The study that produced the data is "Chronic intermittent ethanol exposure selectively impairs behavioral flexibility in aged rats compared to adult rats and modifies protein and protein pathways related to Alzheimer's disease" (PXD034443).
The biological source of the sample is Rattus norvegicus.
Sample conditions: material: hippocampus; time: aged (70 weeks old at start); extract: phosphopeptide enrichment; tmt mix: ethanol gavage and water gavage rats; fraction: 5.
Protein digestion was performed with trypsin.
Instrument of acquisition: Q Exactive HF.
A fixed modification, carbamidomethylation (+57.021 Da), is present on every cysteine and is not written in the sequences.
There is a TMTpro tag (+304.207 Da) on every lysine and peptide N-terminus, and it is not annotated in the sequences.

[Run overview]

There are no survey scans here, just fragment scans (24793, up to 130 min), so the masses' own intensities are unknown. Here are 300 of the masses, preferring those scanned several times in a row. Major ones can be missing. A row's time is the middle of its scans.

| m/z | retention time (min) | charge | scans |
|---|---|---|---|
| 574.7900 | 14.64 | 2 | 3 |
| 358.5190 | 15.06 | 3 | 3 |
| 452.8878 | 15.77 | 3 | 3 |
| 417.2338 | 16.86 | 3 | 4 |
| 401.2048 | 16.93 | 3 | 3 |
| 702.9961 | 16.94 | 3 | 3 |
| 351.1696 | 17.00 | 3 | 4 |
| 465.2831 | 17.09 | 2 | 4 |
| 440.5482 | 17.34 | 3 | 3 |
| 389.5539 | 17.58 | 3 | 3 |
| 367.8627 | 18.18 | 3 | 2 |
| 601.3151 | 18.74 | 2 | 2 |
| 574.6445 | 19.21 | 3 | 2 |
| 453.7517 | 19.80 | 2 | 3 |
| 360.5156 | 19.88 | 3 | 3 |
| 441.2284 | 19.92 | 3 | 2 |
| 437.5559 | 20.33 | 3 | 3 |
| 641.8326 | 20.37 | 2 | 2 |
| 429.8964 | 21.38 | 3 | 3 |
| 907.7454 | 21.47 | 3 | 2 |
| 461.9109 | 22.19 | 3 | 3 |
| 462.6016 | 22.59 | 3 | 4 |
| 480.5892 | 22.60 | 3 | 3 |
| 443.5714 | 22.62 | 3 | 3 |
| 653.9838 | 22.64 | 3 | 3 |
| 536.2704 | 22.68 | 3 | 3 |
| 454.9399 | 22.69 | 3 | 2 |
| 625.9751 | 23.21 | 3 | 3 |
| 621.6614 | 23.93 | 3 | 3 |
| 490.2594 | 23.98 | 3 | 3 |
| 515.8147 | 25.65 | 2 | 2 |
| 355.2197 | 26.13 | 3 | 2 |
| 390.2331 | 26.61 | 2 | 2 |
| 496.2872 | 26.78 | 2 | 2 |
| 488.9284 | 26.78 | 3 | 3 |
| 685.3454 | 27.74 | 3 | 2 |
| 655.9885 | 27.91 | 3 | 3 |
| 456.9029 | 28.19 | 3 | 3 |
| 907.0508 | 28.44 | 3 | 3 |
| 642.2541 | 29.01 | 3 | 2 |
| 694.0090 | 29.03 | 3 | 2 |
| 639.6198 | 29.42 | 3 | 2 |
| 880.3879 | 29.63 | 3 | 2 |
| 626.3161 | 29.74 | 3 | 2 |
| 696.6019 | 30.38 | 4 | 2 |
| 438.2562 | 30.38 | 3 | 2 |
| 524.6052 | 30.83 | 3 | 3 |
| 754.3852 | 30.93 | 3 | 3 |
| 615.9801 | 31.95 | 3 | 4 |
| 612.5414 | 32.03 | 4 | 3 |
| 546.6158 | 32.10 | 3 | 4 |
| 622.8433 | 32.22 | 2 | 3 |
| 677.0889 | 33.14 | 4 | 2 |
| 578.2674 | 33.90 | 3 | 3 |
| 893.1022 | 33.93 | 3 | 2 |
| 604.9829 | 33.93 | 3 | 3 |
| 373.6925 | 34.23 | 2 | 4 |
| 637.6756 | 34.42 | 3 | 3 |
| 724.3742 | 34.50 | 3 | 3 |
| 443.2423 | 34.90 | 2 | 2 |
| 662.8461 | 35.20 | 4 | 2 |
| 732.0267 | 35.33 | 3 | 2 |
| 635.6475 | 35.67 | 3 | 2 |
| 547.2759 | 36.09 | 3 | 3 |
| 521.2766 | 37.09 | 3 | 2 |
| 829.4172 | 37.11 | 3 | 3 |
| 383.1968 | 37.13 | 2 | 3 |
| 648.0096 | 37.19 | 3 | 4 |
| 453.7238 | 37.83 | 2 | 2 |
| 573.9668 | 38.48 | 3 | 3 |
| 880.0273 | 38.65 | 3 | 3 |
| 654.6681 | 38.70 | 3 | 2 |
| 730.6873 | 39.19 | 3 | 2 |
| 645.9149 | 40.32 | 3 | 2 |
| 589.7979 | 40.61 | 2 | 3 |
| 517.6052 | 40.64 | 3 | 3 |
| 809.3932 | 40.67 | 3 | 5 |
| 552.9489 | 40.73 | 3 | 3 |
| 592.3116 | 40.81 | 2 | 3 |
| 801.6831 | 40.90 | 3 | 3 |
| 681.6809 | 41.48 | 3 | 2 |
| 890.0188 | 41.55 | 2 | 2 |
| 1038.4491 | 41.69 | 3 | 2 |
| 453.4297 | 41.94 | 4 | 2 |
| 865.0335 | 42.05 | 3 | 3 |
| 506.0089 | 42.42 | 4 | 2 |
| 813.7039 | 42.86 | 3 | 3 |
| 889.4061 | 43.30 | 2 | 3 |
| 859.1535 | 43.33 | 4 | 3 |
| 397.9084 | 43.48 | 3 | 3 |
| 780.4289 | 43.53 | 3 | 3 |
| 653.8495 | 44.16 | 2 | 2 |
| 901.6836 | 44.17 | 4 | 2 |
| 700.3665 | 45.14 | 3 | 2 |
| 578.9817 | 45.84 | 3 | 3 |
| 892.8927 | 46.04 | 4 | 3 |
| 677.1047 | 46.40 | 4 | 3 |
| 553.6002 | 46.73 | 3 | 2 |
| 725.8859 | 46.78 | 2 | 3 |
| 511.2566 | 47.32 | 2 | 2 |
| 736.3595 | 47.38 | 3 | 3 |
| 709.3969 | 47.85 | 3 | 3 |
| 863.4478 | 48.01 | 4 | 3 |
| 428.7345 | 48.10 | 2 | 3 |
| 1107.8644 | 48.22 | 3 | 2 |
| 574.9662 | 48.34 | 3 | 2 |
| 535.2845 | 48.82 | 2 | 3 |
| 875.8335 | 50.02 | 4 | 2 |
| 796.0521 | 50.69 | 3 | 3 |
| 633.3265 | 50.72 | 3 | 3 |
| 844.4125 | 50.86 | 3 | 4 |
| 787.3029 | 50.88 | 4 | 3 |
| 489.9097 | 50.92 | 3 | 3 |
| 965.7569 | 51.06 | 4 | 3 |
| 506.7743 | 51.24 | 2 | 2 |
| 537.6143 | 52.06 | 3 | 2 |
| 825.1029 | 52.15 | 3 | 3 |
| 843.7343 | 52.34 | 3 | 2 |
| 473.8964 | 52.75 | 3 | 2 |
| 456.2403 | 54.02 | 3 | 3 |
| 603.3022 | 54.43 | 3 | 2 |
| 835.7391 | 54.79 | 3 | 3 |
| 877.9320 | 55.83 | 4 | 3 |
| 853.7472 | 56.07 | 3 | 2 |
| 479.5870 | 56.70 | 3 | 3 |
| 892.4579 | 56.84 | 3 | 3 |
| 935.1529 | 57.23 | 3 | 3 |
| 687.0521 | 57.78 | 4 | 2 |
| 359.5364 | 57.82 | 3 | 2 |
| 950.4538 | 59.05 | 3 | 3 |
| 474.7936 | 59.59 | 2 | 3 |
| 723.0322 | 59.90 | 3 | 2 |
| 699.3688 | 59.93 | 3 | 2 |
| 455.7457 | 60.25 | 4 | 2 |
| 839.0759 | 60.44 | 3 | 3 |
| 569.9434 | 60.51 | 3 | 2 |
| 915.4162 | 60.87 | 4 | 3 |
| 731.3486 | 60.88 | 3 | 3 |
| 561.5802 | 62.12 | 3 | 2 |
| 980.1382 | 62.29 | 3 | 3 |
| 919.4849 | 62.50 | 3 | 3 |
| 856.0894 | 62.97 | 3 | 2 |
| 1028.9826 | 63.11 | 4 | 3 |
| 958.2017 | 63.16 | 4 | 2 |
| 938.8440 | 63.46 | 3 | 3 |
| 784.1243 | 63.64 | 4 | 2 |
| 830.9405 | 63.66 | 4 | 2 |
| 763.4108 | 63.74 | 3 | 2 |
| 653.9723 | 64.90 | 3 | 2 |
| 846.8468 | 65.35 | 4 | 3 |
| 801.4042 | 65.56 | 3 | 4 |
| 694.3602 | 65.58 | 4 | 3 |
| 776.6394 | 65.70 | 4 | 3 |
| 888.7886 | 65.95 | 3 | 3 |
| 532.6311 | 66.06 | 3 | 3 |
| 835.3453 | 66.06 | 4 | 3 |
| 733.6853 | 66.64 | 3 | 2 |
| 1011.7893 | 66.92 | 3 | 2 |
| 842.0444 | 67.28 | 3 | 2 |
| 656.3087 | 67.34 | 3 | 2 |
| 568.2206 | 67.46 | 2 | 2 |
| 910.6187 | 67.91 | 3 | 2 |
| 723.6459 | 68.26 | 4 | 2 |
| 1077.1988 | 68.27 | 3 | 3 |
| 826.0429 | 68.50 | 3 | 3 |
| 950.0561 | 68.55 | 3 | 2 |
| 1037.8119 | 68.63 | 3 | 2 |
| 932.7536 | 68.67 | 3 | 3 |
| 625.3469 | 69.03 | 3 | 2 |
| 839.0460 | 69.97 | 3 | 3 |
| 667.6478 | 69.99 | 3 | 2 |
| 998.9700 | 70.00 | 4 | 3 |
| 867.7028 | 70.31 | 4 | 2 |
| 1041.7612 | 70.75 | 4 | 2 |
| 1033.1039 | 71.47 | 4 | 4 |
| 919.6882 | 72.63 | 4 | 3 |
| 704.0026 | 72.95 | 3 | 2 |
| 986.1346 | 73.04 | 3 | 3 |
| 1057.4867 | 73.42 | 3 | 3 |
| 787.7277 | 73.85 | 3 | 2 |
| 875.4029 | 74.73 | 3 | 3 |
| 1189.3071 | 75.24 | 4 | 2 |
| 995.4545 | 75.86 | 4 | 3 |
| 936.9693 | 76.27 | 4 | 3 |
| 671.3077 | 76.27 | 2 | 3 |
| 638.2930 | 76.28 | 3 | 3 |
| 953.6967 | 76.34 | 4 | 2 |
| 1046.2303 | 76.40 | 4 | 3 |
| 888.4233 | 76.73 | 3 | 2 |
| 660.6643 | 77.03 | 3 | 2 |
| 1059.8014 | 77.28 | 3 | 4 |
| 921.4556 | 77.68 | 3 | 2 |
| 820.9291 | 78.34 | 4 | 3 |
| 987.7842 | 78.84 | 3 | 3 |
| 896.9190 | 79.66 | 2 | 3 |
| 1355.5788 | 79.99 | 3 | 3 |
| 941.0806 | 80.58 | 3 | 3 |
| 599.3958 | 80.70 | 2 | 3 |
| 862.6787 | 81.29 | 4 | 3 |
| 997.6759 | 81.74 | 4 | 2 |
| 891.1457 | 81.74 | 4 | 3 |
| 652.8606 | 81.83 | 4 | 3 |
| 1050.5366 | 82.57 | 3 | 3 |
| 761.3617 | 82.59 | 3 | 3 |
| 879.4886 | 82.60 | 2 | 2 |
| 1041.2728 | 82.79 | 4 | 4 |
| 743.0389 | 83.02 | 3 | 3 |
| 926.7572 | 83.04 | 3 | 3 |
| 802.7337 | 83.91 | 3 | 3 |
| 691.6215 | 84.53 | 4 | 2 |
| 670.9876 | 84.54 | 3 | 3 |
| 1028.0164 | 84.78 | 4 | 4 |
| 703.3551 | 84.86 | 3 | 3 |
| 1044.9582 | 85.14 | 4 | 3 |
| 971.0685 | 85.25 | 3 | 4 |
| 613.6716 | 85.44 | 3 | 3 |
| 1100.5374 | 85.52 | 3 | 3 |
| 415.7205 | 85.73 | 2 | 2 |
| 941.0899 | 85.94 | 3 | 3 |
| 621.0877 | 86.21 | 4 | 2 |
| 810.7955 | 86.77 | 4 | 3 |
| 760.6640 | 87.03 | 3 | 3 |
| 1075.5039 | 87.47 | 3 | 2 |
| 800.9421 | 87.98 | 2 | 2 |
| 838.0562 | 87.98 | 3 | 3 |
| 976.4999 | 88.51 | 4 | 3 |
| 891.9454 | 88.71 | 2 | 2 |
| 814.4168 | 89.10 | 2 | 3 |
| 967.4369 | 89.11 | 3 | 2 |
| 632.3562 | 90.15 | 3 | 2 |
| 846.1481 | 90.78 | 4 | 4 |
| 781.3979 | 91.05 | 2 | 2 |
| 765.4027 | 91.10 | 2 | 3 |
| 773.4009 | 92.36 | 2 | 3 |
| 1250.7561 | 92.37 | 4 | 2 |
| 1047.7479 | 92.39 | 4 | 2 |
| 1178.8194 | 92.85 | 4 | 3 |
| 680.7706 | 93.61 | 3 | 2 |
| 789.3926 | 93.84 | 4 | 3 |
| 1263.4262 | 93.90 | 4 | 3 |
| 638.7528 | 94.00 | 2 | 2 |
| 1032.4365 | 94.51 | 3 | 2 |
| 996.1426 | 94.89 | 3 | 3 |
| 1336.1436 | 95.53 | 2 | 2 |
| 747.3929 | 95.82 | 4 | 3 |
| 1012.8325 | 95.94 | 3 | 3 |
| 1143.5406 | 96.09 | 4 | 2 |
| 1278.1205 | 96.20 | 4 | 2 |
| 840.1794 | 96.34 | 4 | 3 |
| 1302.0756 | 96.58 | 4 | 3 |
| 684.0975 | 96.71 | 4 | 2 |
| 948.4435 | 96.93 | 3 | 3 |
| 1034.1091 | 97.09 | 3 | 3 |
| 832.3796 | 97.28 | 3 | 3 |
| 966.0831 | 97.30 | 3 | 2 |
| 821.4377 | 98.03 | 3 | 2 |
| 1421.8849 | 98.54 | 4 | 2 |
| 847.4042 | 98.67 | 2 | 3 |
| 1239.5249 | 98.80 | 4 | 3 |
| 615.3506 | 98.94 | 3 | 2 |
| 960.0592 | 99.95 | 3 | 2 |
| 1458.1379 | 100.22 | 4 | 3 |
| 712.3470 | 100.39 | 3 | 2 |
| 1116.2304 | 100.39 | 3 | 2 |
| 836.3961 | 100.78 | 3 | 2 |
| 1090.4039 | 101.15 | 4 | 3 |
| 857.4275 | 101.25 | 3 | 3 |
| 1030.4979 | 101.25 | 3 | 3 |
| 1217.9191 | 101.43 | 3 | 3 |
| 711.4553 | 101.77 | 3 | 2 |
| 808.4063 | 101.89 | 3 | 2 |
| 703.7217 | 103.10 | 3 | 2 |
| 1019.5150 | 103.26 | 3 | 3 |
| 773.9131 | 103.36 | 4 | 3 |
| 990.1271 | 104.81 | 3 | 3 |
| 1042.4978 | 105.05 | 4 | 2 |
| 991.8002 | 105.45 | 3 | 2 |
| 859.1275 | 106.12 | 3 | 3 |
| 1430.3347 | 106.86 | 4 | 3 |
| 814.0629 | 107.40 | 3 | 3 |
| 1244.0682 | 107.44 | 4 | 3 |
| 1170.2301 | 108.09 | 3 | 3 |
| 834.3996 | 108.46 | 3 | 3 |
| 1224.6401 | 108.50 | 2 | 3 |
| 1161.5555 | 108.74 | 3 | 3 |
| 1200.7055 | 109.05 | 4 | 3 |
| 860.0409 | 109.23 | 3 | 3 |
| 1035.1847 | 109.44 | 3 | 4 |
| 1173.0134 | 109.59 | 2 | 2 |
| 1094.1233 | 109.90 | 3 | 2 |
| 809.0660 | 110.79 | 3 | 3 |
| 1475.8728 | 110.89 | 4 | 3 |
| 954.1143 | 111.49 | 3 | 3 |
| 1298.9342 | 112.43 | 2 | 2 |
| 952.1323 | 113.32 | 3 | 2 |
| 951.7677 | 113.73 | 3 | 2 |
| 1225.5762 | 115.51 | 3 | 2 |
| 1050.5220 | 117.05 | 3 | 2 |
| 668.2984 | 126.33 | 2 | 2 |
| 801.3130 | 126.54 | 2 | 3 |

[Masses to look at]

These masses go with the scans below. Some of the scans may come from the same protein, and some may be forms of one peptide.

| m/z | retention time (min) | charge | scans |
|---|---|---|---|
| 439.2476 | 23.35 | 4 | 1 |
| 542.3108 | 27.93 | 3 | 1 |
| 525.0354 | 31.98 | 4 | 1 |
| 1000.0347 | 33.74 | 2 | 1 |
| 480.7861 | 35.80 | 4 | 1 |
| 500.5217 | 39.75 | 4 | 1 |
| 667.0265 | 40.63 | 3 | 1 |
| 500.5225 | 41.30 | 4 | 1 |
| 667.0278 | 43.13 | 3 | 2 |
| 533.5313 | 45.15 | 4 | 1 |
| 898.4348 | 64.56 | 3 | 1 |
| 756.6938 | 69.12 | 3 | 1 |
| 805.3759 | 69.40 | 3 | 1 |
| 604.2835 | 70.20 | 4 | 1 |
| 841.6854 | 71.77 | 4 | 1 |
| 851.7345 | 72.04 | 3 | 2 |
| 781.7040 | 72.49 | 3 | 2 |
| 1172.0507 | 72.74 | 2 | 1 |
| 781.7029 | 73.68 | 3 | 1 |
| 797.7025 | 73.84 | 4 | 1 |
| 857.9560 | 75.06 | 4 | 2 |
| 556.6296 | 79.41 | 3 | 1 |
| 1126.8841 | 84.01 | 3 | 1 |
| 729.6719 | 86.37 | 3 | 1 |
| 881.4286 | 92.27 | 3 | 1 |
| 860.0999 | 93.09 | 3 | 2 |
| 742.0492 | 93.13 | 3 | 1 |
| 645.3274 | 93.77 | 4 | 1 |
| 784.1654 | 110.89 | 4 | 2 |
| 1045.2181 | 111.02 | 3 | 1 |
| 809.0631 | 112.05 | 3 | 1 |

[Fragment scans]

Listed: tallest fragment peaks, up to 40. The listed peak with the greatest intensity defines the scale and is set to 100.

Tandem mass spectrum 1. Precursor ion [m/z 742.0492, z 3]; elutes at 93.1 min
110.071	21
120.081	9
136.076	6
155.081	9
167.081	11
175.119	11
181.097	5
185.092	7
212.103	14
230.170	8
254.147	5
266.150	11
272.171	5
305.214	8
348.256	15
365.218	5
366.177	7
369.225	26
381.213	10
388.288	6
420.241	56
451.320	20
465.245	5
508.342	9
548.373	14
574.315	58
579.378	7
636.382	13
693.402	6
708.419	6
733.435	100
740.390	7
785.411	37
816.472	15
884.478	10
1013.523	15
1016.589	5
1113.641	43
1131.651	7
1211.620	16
Possible sequences: {"DPGPNVEPSIT[Phospho]PPAVPPR": "95%"}
Fragment annotation: 155.081 is int PG | 167.081 is int PS-H2O | 175.119 is y1 | 185.092 is int PS | 212.103 is int PN | 266.150 is int PPA | 272.171 is y2 | 305.214 is whole tag | 365.218 is int PPAV | 366.177 is int PGPN | 369.225 is y3 | 420.241 is b1 | 465.245 is int PGPNV | 574.315 is b3 | 636.382 is y6 | 733.435 is y7 | 785.411 is b5 | 816.472 is y8-H3PO4 | 884.478 is b6 | 1013.523 is b7 | 1016.589 is y10-H3PO4 | 1113.641 is y11-H3PO4 | 1211.620 is y11

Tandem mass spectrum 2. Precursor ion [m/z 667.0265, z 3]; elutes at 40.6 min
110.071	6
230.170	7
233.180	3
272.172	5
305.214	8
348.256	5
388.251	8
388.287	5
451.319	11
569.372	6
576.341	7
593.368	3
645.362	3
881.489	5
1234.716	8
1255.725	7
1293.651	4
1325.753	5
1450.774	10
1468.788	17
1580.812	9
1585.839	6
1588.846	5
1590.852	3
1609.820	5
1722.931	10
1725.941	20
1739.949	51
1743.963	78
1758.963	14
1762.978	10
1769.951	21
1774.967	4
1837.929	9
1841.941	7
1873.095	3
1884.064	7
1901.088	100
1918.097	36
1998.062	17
Possible sequences: {"RDS[Phospho]EEKDK": "90%"}
Fragment annotation: 305.214 is whole tag | 451.319 is y1 | 576.341 is b2 | 645.362 is b3-H3PO4 | 1325.753 is y6-H3PO4 | 1450.774 is b7-H3PO4

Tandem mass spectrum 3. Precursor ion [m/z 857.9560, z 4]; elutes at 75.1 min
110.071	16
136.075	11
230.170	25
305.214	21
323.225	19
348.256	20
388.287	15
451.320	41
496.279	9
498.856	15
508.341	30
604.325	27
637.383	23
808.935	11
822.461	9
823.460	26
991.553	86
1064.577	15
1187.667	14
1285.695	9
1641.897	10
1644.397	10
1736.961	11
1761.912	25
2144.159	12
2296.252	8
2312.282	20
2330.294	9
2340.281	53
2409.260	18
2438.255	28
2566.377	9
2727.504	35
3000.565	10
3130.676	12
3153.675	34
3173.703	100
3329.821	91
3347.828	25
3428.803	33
Possible sequences: {"ETS[Phospho]PTRGEPVGGQKEPVPAWEGK": "75%", "ET[Phospho]SPTRGEPVGGQKEPVPAWEGK": "15%"}
Too few site-determining ions to place the modification firmly.
Fragment annotation (top candidate): 305.214 is whole tag | 451.320 is y1 | 496.279 is y6²⁺ | 508.341 is y2 | 604.325 is b3-H3PO4 | 637.383 is y3 | 823.460 is y4 | 991.553 is y6 | 1187.667 is y8 | 2144.159 is b15-H3PO4 | 2340.281 is b17-H3PO4 | 2438.255 is b17 | 2727.504 is y20 | 3428.803 is parent

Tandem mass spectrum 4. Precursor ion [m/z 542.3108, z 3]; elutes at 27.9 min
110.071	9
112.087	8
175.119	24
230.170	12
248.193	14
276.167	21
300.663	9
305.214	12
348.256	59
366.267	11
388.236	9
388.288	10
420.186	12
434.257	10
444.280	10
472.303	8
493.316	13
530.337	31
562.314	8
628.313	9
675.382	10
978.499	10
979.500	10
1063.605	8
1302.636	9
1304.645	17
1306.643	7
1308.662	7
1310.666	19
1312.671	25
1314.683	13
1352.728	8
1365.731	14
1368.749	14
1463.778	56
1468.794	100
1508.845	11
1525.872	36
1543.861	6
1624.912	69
Possible sequences: {"EQPEKETR": "90%"}
Fragment annotation: 112.087 is Imm-R-NH3 | 175.119 is y1 | 276.167 is y2 | 305.214 is whole tag | 434.257 is b1 | 562.314 is b2 | 675.382 is b6²⁺ | 1063.605 is y6 | 1624.912 is parent

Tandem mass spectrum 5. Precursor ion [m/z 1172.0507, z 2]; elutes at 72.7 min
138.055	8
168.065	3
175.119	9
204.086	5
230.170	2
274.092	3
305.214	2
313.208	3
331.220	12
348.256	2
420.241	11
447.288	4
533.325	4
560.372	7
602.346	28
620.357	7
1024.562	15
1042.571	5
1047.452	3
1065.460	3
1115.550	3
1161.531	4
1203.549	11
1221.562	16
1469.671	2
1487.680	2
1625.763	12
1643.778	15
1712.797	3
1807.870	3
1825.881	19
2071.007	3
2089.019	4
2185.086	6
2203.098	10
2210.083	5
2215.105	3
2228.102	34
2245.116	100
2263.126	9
Possible sequences: {"DLSPPLN[Deamidated]GS[Phospho]TVSCSPDRR": "85%"}
Fragment annotation: 175.119 is y1 | 305.214 is whole tag | 313.208 is y2-H2O | 331.220 is y2 | 420.241 is b1 | 533.325 is b2 | 602.346 is b3-H2O | 620.357 is b3 | 1024.562 is b7-H2O | 1042.571 is b7 | 1203.549 is y11-H3PO4 | 1625.763 is y15-H3PO4 | 1712.797 is y16-H3PO4 | 1825.881 is y17-H3PO4 | 2071.007 is b17-H3PO4

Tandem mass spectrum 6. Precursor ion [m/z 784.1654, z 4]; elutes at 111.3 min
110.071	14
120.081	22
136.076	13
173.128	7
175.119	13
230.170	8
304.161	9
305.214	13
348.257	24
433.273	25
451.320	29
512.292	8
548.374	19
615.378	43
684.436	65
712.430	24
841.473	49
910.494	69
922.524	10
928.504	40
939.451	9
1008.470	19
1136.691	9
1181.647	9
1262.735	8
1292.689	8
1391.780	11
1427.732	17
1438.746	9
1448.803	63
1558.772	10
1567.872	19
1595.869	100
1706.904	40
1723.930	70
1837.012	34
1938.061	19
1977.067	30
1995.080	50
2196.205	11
Possible sequences: {"QLS[Phospho]PESLGTLQFGELNLGKEER": "99%"}
Fragment annotation: 120.081 is Imm-F | 175.119 is y1 | 304.161 is y2 | 305.214 is whole tag | 433.273 is b1 | 615.378 is b3-H3PO4 | 712.430 is b4-H3PO4 | 841.473 is b5-H3PO4 | 910.494 is y13-NH3²⁺ | 922.524 is y5 | 928.504 is b6-H3PO4 | 939.451 is b5 | 1008.470 is b6-H2O | 1262.735 is y8 | 1391.780 is y9 | 1448.803 is y10 | 1595.869 is y11 | 1706.904 is y12-NH3 | 1723.930 is y12 | 1837.012 is y13 | 1938.061 is y14 | 1977.067 is y15-H2O | 1995.080 is y15

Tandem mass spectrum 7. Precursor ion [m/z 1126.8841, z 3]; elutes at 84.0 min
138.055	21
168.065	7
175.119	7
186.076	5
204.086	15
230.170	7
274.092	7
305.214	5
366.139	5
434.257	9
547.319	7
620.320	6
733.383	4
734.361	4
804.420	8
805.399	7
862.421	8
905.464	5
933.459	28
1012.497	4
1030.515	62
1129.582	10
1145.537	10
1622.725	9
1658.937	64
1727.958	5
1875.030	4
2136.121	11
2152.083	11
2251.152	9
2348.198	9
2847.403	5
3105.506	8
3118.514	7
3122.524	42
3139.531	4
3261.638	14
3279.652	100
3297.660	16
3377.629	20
Possible sequences: {"EGEGGAGAPDSSSFS[Phospho]PKVPEAGESLATR": "95%"}
Fragment annotation: 175.119 is y1 | 305.214 is whole tag | 434.257 is b1 | 547.319 is y5 | 620.320 is b3 | 733.383 is y7 | 734.361 is b5 | 804.420 is y8 | 805.399 is b6 | 862.421 is b7 | 905.464 is a8 | 933.459 is b8 | 1012.497 is b9-H2O | 1030.515 is b9 | 1129.582 is y11 | 1145.537 is b10 | 1622.725 is b15-H3PO4 | 1658.937 is y13 | 1727.958 is y14-H3PO4 | 1875.030 is y15-H3PO4 | 2136.121 is y18-H3PO4 | 2152.083 is b17-H3PO4 | 2251.152 is b18-H3PO4 | 2348.198 is b19-H3PO4 | 2847.403 is y27-H3PO4

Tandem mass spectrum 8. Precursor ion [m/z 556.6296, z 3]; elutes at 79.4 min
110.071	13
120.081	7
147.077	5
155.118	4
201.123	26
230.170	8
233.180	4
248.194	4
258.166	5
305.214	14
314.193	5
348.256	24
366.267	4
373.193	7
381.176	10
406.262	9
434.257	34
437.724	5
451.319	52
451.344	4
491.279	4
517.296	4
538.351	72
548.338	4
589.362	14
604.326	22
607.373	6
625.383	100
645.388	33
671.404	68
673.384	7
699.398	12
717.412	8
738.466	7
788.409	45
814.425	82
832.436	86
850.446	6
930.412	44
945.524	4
Possible sequences: {"ET[Phospho]SLDISSK": "50%", "ETS[Phospho]LDISSK": "50%"}
Too few site-determining ions to place the modification firmly.
Fragment annotation (top candidate): 201.123 is int SL | 305.214 is whole tag | 406.262 is a1 | 434.257 is b1 | 451.319 is y1 | 517.296 is b2-H3PO4 | 538.351 is y2 | 604.326 is b3-H3PO4 | 607.373 is y3-H2O | 625.383 is y3 | 717.412 is b4-H3PO4 | 738.466 is y4 | 832.436 is b5-H3PO4 | 930.412 is b5 | 945.524 is b6-H3PO4

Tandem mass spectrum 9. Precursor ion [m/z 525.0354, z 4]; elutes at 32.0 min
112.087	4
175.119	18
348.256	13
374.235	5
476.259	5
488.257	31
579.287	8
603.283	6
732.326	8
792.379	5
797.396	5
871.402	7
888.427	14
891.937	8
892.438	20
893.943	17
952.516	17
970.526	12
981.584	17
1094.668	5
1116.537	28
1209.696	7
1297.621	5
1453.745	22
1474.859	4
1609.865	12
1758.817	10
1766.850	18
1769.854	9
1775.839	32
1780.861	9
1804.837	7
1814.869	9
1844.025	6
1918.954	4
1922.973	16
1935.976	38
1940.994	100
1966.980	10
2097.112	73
Possible sequences: {"EKDLDREDQGQR": "99%"}
Fragment annotation: 112.087 is Imm-R-NH3 | 175.119 is y1 | 488.257 is y4 | 603.283 is y5 | 732.326 is y6 | 871.402 is y7-NH3 | 888.427 is y7 | 981.584 is b3 | 1094.668 is b4 | 1116.537 is y9 | 1209.696 is b5 | 1609.865 is b8 | 2097.112 is parent

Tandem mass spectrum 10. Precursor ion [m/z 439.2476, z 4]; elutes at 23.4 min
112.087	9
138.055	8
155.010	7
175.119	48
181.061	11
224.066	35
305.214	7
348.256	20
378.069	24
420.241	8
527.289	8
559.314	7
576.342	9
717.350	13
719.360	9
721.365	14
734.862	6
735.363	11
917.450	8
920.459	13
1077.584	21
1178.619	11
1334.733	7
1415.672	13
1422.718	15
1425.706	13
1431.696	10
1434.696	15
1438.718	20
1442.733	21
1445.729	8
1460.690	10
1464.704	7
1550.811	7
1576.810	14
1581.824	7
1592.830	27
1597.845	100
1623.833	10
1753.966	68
Possible sequences: {"DRTPEEKDR": "99%"}
Fragment annotation: 112.087 is Imm-R-NH3 | 175.119 is y1 | 305.214 is whole tag | 420.241 is b1 | 527.289 is b8³⁺ | 559.314 is b2-NH3 | 576.342 is b2 | 1077.584 is y6 | 1334.733 is y8 | 1753.966 is parent

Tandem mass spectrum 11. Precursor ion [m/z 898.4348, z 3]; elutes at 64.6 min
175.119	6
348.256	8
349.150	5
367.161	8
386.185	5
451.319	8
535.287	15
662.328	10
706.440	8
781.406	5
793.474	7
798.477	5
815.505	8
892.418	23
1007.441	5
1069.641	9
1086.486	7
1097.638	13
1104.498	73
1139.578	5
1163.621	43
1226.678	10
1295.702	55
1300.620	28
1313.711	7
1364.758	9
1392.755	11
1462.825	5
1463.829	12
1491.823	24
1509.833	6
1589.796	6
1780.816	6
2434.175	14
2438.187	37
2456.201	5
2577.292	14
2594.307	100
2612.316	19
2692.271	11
Possible sequences: {"RVPSAPGQES[Phospho]PVPDTESTAPMR": "90%"}
Fragment annotation: 175.119 is y1 | 386.185 is y3-NH3 | 662.328 is y6 | 798.477 is b5-NH3 | 815.505 is b5 | 892.418 is y8 | 1007.441 is y9 | 1069.641 is a8 | 1086.486 is y10-H2O | 1097.638 is b8 | 1104.498 is y10 | 1226.678 is b9 | 1295.702 is b10-H3PO4 | 1300.620 is y12 | 1392.755 is b11-H3PO4 | 1491.823 is b12-H3PO4 | 1589.796 is b12 | 1780.816 is y17-H3PO4

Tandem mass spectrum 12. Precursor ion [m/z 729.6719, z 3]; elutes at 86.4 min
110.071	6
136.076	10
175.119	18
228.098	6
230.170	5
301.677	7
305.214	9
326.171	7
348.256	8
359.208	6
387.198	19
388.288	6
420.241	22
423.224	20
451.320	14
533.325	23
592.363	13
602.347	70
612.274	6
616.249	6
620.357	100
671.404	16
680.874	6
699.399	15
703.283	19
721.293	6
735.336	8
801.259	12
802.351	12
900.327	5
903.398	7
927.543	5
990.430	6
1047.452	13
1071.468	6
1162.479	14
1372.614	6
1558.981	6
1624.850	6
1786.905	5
Compared with scan 5, the neutral mass is about 156.09 Da lighter. Shared peaks include that scan's b1, b2, b3 and y1.
Possible sequences: {"DLSPPLN[Deamidated]GSTVS[Phospho]CSPDR": "85%"}
Fragment annotation: 175.119 is y1 | 305.214 is whole tag | 326.171 is int PLN[Deamidated] | 387.198 is y3 | 420.241 is b1 | 423.224 is int PPLN[Deamidated] | 533.325 is b2 | 592.363 is a3 | 602.347 is b3-H2O | 616.249 is y5-H2O | 620.357 is b3 | 699.399 is b4-H2O | 703.283 is y6-H3PO4 | 735.336 is y14-H3PO4²⁺ | 801.259 is y6 | 802.351 is y7-H3PO4 | 900.327 is y7 | 903.398 is y8-H3PO4 | 927.543 is b6 | 990.430 is y9-H3PO4 | 1047.452 is y10-H3PO4 | 1162.479 is y11-H3PO4 | 1372.614 is y13-H3PO4

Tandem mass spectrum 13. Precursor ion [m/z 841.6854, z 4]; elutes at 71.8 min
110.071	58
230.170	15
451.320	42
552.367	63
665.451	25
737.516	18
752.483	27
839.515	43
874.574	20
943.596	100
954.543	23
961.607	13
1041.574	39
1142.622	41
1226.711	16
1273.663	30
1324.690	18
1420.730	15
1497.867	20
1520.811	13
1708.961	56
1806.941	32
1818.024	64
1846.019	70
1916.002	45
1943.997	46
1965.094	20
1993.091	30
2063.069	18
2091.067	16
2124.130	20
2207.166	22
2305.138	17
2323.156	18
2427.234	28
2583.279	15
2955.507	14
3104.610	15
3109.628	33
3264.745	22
Possible sequences: {"KHS[Phospho]PGEITGPGGHFMTSDSSLTK": "98%"}
Fragment annotation: 110.071 is Imm-H | 451.320 is y1 | 552.367 is y2 | 665.451 is y3 | 737.516 is b1 | 752.483 is y4 | 839.515 is y5 | 874.574 is b2 | 943.596 is b3-H3PO4 | 954.543 is y6 | 1041.574 is b3 | 1142.622 is y8 | 1226.711 is b6-H3PO4 | 1273.663 is y9 | 1324.690 is b6 | 1420.730 is y10 | 1497.867 is b9-H3PO4 | 1520.811 is b8-H2O | 1708.961 is b12-H3PO4 | 1806.941 is b12 | 1846.019 is b13-H3PO4 | 1916.002 is a13 | 1943.997 is b13 | 1993.091 is b14-H3PO4 | 2063.069 is a14 | 2091.067 is b14 | 2124.130 is b15-H3PO4 | 2305.138 is b16-H2O | 2323.156 is b16 | 2427.234 is b18-H3PO4

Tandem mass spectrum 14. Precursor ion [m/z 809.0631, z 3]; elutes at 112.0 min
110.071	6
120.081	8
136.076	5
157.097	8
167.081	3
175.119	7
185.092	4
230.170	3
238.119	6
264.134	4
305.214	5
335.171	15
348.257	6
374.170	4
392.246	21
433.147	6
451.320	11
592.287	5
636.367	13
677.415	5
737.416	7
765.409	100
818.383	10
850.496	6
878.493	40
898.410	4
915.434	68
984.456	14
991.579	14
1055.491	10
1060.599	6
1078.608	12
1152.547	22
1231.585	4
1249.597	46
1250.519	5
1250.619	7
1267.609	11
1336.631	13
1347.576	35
Possible sequences: {"SPFEIISPPAS[Phospho]PPEMTGQR": "99%"}
Fragment annotation: 120.081 is Imm-F | 157.097 is int SP-CO | 167.081 is int SP-H2O | 175.119 is y1 | 185.092 is int SP | 305.214 is whole tag | 374.170 is int PFE | 392.246 is b1 | 433.147 is int PPAS[Phospho] | 592.287 is y5 | 636.367 is b3 | 737.416 is a4 | 765.409 is b4 | 818.383 is y7 | 850.496 is a5 | 878.493 is b5 | 898.410 is y8-NH3 | 915.434 is y8 | 984.456 is y9-H3PO4 | 991.579 is b6 | 1055.491 is y10-H3PO4 | 1060.599 is b7-H2O | 1078.608 is b7 | 1152.547 is y11-H3PO4 | 1249.597 is y12-H3PO4 | 1250.519 is y11 | 1336.631 is y13-H3PO4 | 1347.576 is y12

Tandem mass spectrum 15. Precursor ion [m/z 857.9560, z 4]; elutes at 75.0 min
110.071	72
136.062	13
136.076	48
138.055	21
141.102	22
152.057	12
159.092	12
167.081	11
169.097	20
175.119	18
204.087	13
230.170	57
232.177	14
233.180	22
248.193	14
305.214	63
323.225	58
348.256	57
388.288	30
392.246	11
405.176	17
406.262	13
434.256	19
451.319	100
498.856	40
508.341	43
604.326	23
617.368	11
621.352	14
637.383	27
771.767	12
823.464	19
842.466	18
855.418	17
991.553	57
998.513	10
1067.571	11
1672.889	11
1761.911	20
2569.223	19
Possible sequences: {"ETS[Phospho]PTRGEPVGGQKEPVPAWEGK": "75%", "ET[Phospho]SPTRGEPVGGQKEPVPAWEGK": "10%"}
Too few site-determining ions to place the modification firmly.
Fragment annotation (top candidate): 159.092 is Imm-W | 305.214 is whole tag | 406.262 is a1 | 434.256 is b1 | 451.319 is y1 | 508.341 is y2 | 604.326 is b3-H3PO4 | 637.383 is y3 | 823.464 is y4 | 991.553 is y6

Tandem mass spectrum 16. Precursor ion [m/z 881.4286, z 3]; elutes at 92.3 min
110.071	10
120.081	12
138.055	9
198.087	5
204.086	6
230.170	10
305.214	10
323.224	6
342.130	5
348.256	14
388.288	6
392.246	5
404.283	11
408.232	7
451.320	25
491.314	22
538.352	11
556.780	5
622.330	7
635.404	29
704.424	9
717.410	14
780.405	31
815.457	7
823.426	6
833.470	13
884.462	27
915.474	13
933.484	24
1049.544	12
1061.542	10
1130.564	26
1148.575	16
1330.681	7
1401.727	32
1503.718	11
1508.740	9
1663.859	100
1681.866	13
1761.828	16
Possible sequences: {"VSPEDTQSLSFSEES[Phospho]PSK": "98%"}
Fragment annotation: 120.081 is Imm-F | 305.214 is whole tag | 342.130 is int PED | 404.283 is b1 | 451.320 is y1 | 491.314 is b2 | 538.352 is y2 | 635.404 is y3 | 704.424 is y4-H3PO4 | 717.410 is b4 | 833.470 is y5-H3PO4 | 915.474 is b6-H2O | 933.484 is b6 | 1049.544 is y7-H3PO4 | 1061.542 is b7 | 1130.564 is b8-H2O | 1148.575 is b8 | 1330.681 is b10-H2O

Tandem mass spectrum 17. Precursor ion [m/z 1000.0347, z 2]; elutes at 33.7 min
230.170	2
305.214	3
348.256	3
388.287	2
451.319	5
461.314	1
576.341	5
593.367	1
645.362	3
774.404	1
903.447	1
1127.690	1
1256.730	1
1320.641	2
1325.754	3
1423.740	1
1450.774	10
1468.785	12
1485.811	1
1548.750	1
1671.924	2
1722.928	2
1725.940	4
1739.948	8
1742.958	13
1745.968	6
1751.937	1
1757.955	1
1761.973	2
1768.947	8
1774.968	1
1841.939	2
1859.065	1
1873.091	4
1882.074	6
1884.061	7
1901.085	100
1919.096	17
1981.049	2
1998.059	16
Possible sequences: {"RDS[Phospho]EEKDK": "90%"}
Fragment annotation: 305.214 is whole tag | 451.319 is y1 | 461.314 is b1 | 576.341 is b2 | 645.362 is b3-H3PO4 | 774.404 is b4-H3PO4 | 903.447 is b5-H3PO4 | 1127.690 is y4 | 1256.730 is y5 | 1325.754 is y6-H3PO4 | 1423.740 is y6 | 1450.774 is b7-H3PO4 | 1548.750 is b7

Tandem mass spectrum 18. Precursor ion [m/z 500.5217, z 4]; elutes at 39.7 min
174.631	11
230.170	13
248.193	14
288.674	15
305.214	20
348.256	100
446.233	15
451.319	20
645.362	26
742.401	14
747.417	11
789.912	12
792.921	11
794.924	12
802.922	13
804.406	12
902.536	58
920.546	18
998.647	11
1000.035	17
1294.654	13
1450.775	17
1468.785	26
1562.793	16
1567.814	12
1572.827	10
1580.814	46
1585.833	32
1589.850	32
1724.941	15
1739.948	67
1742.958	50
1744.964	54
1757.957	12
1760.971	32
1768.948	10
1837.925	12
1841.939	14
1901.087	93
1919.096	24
Possible sequences: {"RDS[Phospho]EEKDK": "90%"}
Fragment annotation: 288.674 is b2²⁺ | 305.214 is whole tag | 451.319 is y1 | 645.362 is b3-H3PO4 | 998.647 is y3 | 1000.035 is parent²⁺ | 1450.775 is b7-H3PO4

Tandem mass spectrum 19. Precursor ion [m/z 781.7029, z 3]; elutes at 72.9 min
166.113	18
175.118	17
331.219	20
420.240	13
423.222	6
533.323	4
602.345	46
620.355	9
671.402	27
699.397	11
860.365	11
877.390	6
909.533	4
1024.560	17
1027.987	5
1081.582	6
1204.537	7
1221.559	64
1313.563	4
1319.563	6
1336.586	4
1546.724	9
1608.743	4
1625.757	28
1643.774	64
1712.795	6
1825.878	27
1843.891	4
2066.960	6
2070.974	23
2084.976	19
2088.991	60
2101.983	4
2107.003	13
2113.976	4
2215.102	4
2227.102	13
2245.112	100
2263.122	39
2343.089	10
The same neutral mass as scan 5, in a different charge state and at about the same time. A modification may sit on another residue here, which would move the fragments between the two sites. Recurring here: scan 5's b1, b2, y1 and y2.
Possible sequences: {"DLS[Phospho]PPLN[Deamidated]GSTVSCSPDRR": "90%"}
Fragment annotation: 166.113 is y2²⁺ | 175.118 is y1 | 331.219 is y2 | 420.240 is b1 | 423.222 is int PPLN[Deamidated] | 533.323 is b2 | 602.345 is b3-H3PO4 | 699.397 is b4-H3PO4 | 860.365 is y7-NH3 | 877.390 is y7 | 909.533 is b6-H3PO4 | 1024.560 is b7-H3PO4 | 1081.582 is b8-H3PO4 | 1204.537 is y11-NH3 | 1221.559 is y11 | 1319.563 is y12-NH3 | 1336.586 is y12 | 1546.724 is y14 | 1625.757 is y15-H2O | 1643.774 is y15 | 1712.795 is y16-H3PO4 | 1825.878 is y17-H3PO4 | 2343.089 is parent

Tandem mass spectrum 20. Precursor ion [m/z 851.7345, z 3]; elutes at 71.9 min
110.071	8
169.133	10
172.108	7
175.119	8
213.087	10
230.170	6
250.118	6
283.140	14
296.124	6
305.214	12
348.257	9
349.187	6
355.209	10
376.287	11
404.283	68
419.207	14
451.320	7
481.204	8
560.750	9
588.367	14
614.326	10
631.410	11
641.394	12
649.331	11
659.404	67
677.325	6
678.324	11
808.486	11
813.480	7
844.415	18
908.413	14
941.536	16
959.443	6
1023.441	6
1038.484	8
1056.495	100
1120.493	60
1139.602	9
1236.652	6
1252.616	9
Possible sequences: {"VPSAPGQES[Phospho]PVPDTESTAPM[Oxidation]R": "99%"}
Fragment annotation: 175.119 is y1 | 213.087 is int PD | 283.140 is int PGQ | 305.214 is whole tag | 355.209 is y3-CH4SO | 376.287 is a1 | 404.283 is b1 | 419.207 is y3 | 560.750 is y10²⁺ | 588.367 is b3 | 614.326 is y6-CH4SO | 631.410 is a4 | 641.394 is b4-H2O | 659.404 is b4 | 678.324 is y6 | 813.480 is b6 | 844.415 is y8-CH4SO | 908.413 is y8 | 941.536 is b7 | 959.443 is y9-CH4SO | 1023.441 is y9 | 1056.495 is y10-CH4SO | 1120.493 is y10 | 1139.602 is b9-H3PO4 | 1236.652 is b10-H3PO4 | 1252.616 is y12-CH4SO

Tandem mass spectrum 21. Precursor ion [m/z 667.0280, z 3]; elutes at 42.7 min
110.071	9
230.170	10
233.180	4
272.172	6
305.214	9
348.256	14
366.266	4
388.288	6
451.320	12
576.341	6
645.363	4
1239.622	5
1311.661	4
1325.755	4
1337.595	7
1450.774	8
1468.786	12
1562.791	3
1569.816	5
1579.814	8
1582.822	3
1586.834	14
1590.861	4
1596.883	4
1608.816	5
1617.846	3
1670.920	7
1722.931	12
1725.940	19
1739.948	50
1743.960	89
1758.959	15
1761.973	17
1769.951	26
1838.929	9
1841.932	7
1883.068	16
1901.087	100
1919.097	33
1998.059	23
Possible sequences: {"RDS[Phospho]EEKDK": "90%"}
Fragment annotation: 305.214 is whole tag | 451.320 is y1 | 576.341 is b2 | 645.363 is b3-H3PO4 | 1325.755 is y6-H3PO4 | 1450.774 is b7-H3PO4

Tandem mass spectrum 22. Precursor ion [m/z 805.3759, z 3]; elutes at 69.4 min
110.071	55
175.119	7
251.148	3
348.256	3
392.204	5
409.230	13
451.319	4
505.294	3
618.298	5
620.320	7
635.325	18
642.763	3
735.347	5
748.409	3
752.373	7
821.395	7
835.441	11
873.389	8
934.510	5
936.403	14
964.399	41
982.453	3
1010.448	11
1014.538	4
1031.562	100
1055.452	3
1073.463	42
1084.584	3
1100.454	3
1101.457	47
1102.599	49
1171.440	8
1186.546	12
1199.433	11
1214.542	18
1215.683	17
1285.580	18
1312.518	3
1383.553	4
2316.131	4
Possible sequences: {"AEDDS[Phospho]CHLAPVSIPEPHR": "99%"}
Fragment annotation: 110.071 is Imm-H | 175.119 is y1 | 251.148 is int HL | 348.256 is a1 | 392.204 is y3-NH3 | 409.230 is y3 | 505.294 is b2 | 618.298 is y5-NH3 | 620.320 is b3 | 635.325 is y5 | 735.347 is b4 | 748.409 is y6 | 835.441 is y7 | 934.510 is y8 | 964.399 is b6-H3PO4 | 1014.538 is y9-NH3 | 1031.562 is y9 | 1084.584 is y10-H2O | 1101.457 is b7-H3PO4 | 1102.599 is y10 | 1171.440 is a7 | 1199.433 is b7 | 1214.542 is b8-H3PO4 | 1215.683 is y11 | 1285.580 is b9-H3PO4 | 1312.518 is b8 | 1383.553 is b9

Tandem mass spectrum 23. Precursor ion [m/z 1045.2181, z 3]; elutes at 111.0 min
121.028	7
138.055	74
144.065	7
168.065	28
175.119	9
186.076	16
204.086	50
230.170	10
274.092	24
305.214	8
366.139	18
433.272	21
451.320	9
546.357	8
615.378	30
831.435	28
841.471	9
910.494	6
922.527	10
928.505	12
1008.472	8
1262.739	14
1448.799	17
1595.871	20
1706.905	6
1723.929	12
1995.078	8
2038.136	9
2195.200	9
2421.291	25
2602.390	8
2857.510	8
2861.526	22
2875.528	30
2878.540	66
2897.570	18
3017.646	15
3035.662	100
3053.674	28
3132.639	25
The same neutral mass as scan 6, at another charge and at about the same time. Shared peaks include scan 6's b1, y1, y5, y8, y10, y11, y12 and y15.
Possible sequences: {"QLS[Phospho]PESLGTLQFGELNLGKEER": "99%"}
Fragment annotation: 175.119 is y1 | 305.214 is whole tag | 433.272 is b1 | 546.357 is b2 | 615.378 is b3-H3PO4 | 841.471 is b5-H3PO4 | 910.494 is y13-NH3²⁺ | 922.527 is y5 | 928.505 is b6-H3PO4 | 1008.472 is b6-H2O | 1262.739 is y8 | 1448.799 is y10 | 1595.871 is y11 | 1706.905 is y12-NH3 | 1723.929 is y12 | 1995.078 is y15 | 2195.200 is y17 | 2421.291 is y19

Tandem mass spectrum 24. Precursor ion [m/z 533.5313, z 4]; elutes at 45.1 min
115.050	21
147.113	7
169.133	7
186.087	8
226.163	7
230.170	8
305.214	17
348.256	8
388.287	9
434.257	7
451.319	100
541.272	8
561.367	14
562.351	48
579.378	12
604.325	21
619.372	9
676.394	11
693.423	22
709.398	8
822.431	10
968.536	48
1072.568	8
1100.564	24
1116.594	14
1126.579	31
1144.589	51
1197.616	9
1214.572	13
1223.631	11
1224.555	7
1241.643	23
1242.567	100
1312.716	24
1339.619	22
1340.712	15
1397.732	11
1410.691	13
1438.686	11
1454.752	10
Possible sequences: {"ETS[Phospho]PTRGEPVGGQK": "75%", "ET[Phospho]SPTRGEPVGGQK": "20%"}
Too few site-determining ions to place the modification firmly.
Fragment annotation (top candidate): 115.050 is int GG | 186.087 is int GQ | 226.163 is y1²⁺ | 305.214 is whole tag | 434.257 is b1 | 451.319 is y1 | 541.272 is int PTRGE | 561.367 is y2-H2O | 562.351 is y2-NH3 | 579.378 is y2 | 604.325 is b3-H3PO4 | 619.372 is y3-NH3 | 676.394 is y4-NH3 | 693.423 is y4 | 1144.589 is b8-H3PO4 | 1214.572 is a8 | 1224.555 is b8-H2O | 1241.643 is b9-H3PO4 | 1242.567 is b8 | 1339.619 is b9 | 1340.712 is b10-H3PO4 | 1397.732 is b11-H3PO4 | 1410.691 is a10 | 1438.686 is b10 | 1454.752 is b12-H3PO4

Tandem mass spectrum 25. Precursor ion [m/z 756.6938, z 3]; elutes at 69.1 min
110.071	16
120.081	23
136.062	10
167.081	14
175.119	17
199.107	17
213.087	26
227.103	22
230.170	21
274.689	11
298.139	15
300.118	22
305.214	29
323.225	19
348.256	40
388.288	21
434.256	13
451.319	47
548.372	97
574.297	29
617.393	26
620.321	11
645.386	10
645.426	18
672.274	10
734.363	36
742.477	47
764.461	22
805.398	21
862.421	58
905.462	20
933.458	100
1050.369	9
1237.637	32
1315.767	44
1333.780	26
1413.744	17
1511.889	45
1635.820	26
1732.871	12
Against scan 7, this peptide measures about 1110.57 Da lighter. Shared peaks include that scan's b1, b3, b5, b6, b7 and b8. Moved by the same mass: that scan's y13 to 548.372 (y2 here).
Possible sequences: {"EGEGGAGAPDSSSFS[Phospho]PK": "98%"}
Fragment annotation: 120.081 is Imm-F | 213.087 is int PD | 274.689 is y2²⁺ | 300.118 is int PDS | 305.214 is whole tag | 434.256 is b1 | 451.319 is y1 | 548.372 is y2 | 617.393 is y3-H3PO4 | 620.321 is b3 | 734.363 is b5 | 764.461 is y4-H3PO4 | 805.398 is b6 | 862.421 is b7 | 905.462 is a8 | 933.458 is b8 | 1237.637 is y9-H3PO4

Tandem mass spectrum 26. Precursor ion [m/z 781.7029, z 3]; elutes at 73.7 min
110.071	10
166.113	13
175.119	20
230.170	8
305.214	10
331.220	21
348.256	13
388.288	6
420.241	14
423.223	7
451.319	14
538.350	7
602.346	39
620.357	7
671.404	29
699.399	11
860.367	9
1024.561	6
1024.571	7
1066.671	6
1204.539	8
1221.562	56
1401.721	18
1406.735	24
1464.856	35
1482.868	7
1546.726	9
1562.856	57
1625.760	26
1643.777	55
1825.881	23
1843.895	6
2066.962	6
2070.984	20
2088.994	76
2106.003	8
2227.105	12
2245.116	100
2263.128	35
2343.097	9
Possible sequences: {"DLSPPLN[Deamidated]GS[Phospho]TVSCSPDRR": "40%", "DLS[Phospho]PPLNGSTVSCSPDRR isolated at M+1": "20%"}
Fragment annotation (top candidate): 166.113 is y2²⁺ | 175.119 is y1 | 305.214 is whole tag | 331.220 is y2 | 420.241 is b1 | 423.223 is int PPLN[Deamidated] | 602.346 is b3-H2O | 620.357 is b3 | 699.399 is b4-H2O | 860.367 is y7-NH3 | 1024.561 is b7-H2O | 1625.760 is y15-H3PO4 | 1825.881 is y17-H3PO4 | 2343.097 is parent

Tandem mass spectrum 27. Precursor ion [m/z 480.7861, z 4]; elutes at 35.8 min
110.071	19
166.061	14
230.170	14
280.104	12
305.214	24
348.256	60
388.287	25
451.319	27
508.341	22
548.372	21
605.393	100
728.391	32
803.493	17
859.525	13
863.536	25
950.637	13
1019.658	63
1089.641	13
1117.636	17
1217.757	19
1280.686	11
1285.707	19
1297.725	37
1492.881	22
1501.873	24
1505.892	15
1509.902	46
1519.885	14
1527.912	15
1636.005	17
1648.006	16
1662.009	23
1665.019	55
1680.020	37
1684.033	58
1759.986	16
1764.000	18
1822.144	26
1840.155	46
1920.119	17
Possible sequences: {"GKRS[Phospho]PTPGK": "98%"}
Fragment annotation: 305.214 is whole tag | 451.319 is y1 | 508.341 is y2 | 605.393 is y3 | 803.493 is y5 | 950.637 is b3 | 1019.658 is b4-H3PO4 | 1089.641 is a4 | 1117.636 is b4 | 1217.757 is b6-H3PO4 | 1297.725 is b6-H2O | 1920.119 is parent

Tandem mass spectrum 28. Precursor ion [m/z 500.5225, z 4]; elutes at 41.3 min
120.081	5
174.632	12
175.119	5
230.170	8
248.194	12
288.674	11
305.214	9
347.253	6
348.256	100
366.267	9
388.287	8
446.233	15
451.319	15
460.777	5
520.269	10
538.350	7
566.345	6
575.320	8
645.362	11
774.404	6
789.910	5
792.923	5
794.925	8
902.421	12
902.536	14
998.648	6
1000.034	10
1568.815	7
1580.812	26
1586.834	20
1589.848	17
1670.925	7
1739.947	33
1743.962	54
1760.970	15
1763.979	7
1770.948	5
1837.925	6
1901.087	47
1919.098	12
Same precursor as scan 18, but 2 min later. The peaks in common include that scan's b2²⁺, y1 and y3.
Possible sequences: {"RDS[Phospho]EEKDK": "90%"}
Fragment annotation: 288.674 is b2²⁺ | 305.214 is whole tag | 451.319 is y1 | 566.345 is y2 | 645.362 is b3-H3PO4 | 774.404 is b4-H3PO4 | 998.648 is y3 | 1000.034 is parent²⁺

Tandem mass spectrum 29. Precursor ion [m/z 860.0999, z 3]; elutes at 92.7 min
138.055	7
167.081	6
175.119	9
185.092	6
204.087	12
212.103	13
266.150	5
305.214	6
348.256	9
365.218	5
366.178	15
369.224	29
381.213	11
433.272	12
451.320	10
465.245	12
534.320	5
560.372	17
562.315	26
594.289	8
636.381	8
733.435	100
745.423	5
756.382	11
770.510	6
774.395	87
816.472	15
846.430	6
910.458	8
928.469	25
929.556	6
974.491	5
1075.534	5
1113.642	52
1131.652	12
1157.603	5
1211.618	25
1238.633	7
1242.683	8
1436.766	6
Against scan 1, the neutral mass is about 354.15 Da heavier. Recurring here: scan 1's y1, y3, y6, y7 and y11. Moved by the same mass: scan 1's b1 to 774.395 (b4 here), b3 to 928.469 (b6 here), b6 to 1238.633 (b9 here).
Possible sequences: {"QEPDPGPNVEPSIT[Phospho]PPAVPPR": "98%"}
Fragment annotation: 167.081 is int PS-H2O | 175.119 is y1 | 185.092 is int PS | 212.103 is int PN | 266.150 is int PPA | 305.214 is whole tag | 365.218 is int PPAV | 366.178 is int PGPN | 369.224 is y3 | 433.272 is b1 | 465.245 is int PGPNV | 534.320 is a2 | 562.315 is b2 | 594.289 is int PGPNVE | 636.381 is y6 | 733.435 is y7 | 756.382 is b4-H2O | 774.395 is b4 | 816.472 is y8-H3PO4 | 910.458 is b6-H2O | 928.469 is b6 | 929.556 is y9-H3PO4 | 1113.642 is y11-H3PO4 | 1211.618 is y11 | 1238.633 is b9 | 1242.683 is y12-H3PO4

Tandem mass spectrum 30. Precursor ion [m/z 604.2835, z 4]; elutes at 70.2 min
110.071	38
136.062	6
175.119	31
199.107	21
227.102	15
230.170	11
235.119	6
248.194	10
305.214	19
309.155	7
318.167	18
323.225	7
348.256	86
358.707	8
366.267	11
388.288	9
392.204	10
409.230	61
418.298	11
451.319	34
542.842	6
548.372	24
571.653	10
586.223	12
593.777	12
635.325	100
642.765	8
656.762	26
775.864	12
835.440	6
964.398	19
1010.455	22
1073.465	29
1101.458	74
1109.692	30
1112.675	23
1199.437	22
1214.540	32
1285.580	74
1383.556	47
The same neutral mass as scan 22, in a different charge state. The peaks in common include scan 22's b7, b9, y1, y3, y5 and y7.
Possible sequences: {"AEDDS[Phospho]CHLAPVSIPEPHR": "90%"}
Fragment annotation: 110.071 is Imm-H | 175.119 is y1 | 199.107 is int PE-CO | 227.102 is int PE | 235.119 is int PH | 305.214 is whole tag | 318.167 is y5²⁺ | 348.256 is a1 | 392.204 is y3-NH3 | 409.230 is y3 | 635.325 is y5 | 656.762 is b8²⁺ | 835.440 is y7 | 964.398 is b6-H3PO4 | 1101.458 is b7-H3PO4 | 1199.437 is b7 | 1214.540 is b8-H3PO4 | 1285.580 is b9-H3PO4 | 1383.556 is b9

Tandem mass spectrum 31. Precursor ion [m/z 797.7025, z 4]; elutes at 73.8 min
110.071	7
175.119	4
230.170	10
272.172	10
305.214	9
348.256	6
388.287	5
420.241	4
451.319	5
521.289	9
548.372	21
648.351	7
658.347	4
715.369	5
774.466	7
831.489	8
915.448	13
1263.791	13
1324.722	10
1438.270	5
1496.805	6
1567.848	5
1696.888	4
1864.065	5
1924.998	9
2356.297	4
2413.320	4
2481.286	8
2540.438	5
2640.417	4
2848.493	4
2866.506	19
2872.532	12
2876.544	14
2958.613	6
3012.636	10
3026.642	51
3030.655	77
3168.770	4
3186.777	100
Possible sequences: {"DLDEKDTAAELDKGPEPK": "99%"}
Fragment annotation: 305.214 is whole tag | 420.241 is b1 | 451.319 is y1 | 548.372 is y2 | 648.351 is b3 | 774.466 is y4 | 831.489 is y5 | 1263.791 is y6 | 1324.722 is b6 | 1496.805 is b8 | 1567.848 is b9 | 1696.888 is b10 | 1864.065 is y12 | 1924.998 is b12 | 2540.438 is y15 | 2640.417 is b16

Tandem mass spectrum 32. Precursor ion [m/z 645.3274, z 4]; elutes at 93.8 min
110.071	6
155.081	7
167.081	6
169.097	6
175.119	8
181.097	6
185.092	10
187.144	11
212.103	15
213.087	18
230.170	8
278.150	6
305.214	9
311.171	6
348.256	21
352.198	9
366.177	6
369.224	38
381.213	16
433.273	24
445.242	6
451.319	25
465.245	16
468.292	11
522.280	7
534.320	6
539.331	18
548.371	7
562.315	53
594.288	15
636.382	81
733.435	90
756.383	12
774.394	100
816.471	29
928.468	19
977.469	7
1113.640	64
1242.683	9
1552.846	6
The same neutral mass as scan 29, at another charge. Recurring here: scan 29's b1, b2, b4, b6, y1, y3, y6 and y7.
Possible sequences: {"QEPDPGPNVEPSIT[Phospho]PPAVPPR": "95%"}
Fragment annotation: 155.081 is int PG | 167.081 is int PS-H2O | 169.097 is int PA | 175.119 is y1 | 185.092 is int PS | 212.103 is int PN | 213.087 is int PD | 305.214 is whole tag | 311.171 is int PNV | 352.198 is y3-NH3 | 366.177 is int PGPN | 369.224 is y3 | 433.273 is b1 | 465.245 is int PGPNV | 468.292 is y4 | 534.320 is a2 | 539.331 is y5 | 562.315 is b2 | 594.288 is int PGPNVE | 636.382 is y6 | 733.435 is y7 | 756.383 is b4-H2O | 774.394 is b4 | 816.471 is y8-H3PO4 | 928.468 is b6 | 1113.640 is y11-H3PO4 | 1242.683 is y12-H3PO4 | 1552.846 is y15-H3PO4

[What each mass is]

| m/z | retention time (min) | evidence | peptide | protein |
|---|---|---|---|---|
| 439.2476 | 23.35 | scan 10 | DRTPEEKDR | Map1a |
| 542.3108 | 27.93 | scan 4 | EQPEKETR | Map1a |
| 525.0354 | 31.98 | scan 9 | EKDLDREDQGQR | Map1a |
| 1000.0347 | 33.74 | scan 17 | RDS[Phospho]EEKDK | Map1a |
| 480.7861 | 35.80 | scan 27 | GKRS[Phospho]PTPGK | Map1a |
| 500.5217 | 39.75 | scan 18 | RDS[Phospho]EEKDK | Map1a |
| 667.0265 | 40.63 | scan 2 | RDS[Phospho]EEKDK | Map1a |
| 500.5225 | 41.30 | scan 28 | RDS[Phospho]EEKDK | Map1a |
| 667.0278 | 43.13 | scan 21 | RDS[Phospho]EEKDK | Map1a |
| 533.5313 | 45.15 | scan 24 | ETS[Phospho]PTRGEPVGGQK (site uncertain) | Map1a |
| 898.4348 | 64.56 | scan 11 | RVPSAPGQES[Phospho]PVPDTESTAPMR | Map1a |
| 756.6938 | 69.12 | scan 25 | EGEGGAGAPDSSSFS[Phospho]PK | Map1a |
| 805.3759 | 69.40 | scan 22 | AEDDS[Phospho]CHLAPVSIPEPHR | Map1a |
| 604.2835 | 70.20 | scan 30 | AEDDS[Phospho]CHLAPVSIPEPHR | Map1a |
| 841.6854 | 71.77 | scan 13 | KHS[Phospho]PGEITGPGGHFMTSDSSLTK | Map1a |
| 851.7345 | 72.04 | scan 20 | VPSAPGQES[Phospho]PVPDTESTAPM[Oxidation]R | Map1a |
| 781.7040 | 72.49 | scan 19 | DLS[Phospho]PPLN[Deamidated]GSTVSCSPDRR | Map1a |
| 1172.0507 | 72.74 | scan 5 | DLSPPLN[Deamidated]GS[Phospho]TVSCSPDRR | Map1a |
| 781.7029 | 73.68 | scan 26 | DLSPPLN[Deamidated]GS[Phospho]TVSCSPDRR (only a guess) | Map1a, if the peptide is right |
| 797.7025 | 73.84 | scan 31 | DLDEKDTAAELDKGPEPK | Map1a |
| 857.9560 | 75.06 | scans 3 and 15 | ETS[Phospho]PTRGEPVGGQKEPVPAWEGK (site uncertain) | Map1a |
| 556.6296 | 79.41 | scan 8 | ET[Phospho]SLDISSK (site uncertain) | Map1a |
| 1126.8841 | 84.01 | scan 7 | EGEGGAGAPDSSSFS[Phospho]PKVPEAGESLATR | Map1a |
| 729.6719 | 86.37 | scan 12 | DLSPPLN[Deamidated]GSTVS[Phospho]CSPDR | Map1a |
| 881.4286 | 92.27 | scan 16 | VSPEDTQSLSFSEES[Phospho]PSK | Map1a |
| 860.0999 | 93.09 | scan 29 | QEPDPGPNVEPSIT[Phospho]PPAVPPR | Map1a |
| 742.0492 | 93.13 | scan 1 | DPGPNVEPSIT[Phospho]PPAVPPR | Map1a |
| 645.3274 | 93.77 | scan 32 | QEPDPGPNVEPSIT[Phospho]PPAVPPR | Map1a |
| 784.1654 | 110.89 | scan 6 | QLS[Phospho]PESLGTLQFGELNLGKEER | Map1a |
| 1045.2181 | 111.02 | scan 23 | QLS[Phospho]PESLGTLQFGELNLGKEER | Map1a |
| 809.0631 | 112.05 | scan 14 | SPFEIISPPAS[Phospho]PPEMTGQR | Map1a |

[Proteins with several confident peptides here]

- Scans 1, 2, 3, 4, 5, 6, 7, 8, 9, 10, 11, 12, 13, 14, 15, 16, 17, 18, 19, 20, 21, 22, 23, 24, 25, 27, 28, 29, 30, 31 and 32: 22 peptides of Microtubule-associated protein 1A (Map1a, P34926). These scans cover residues 1177-1225, 1231-1248, 1278-1300, 1382-1411, 1445-1452, 1458-1466, 1620-1642, 1757-1796, 1883-1910, 2013-2033, 2041-2058, 2085-2092 and 2597-2605 of its 2774 residues. Scan 26 may belong here too.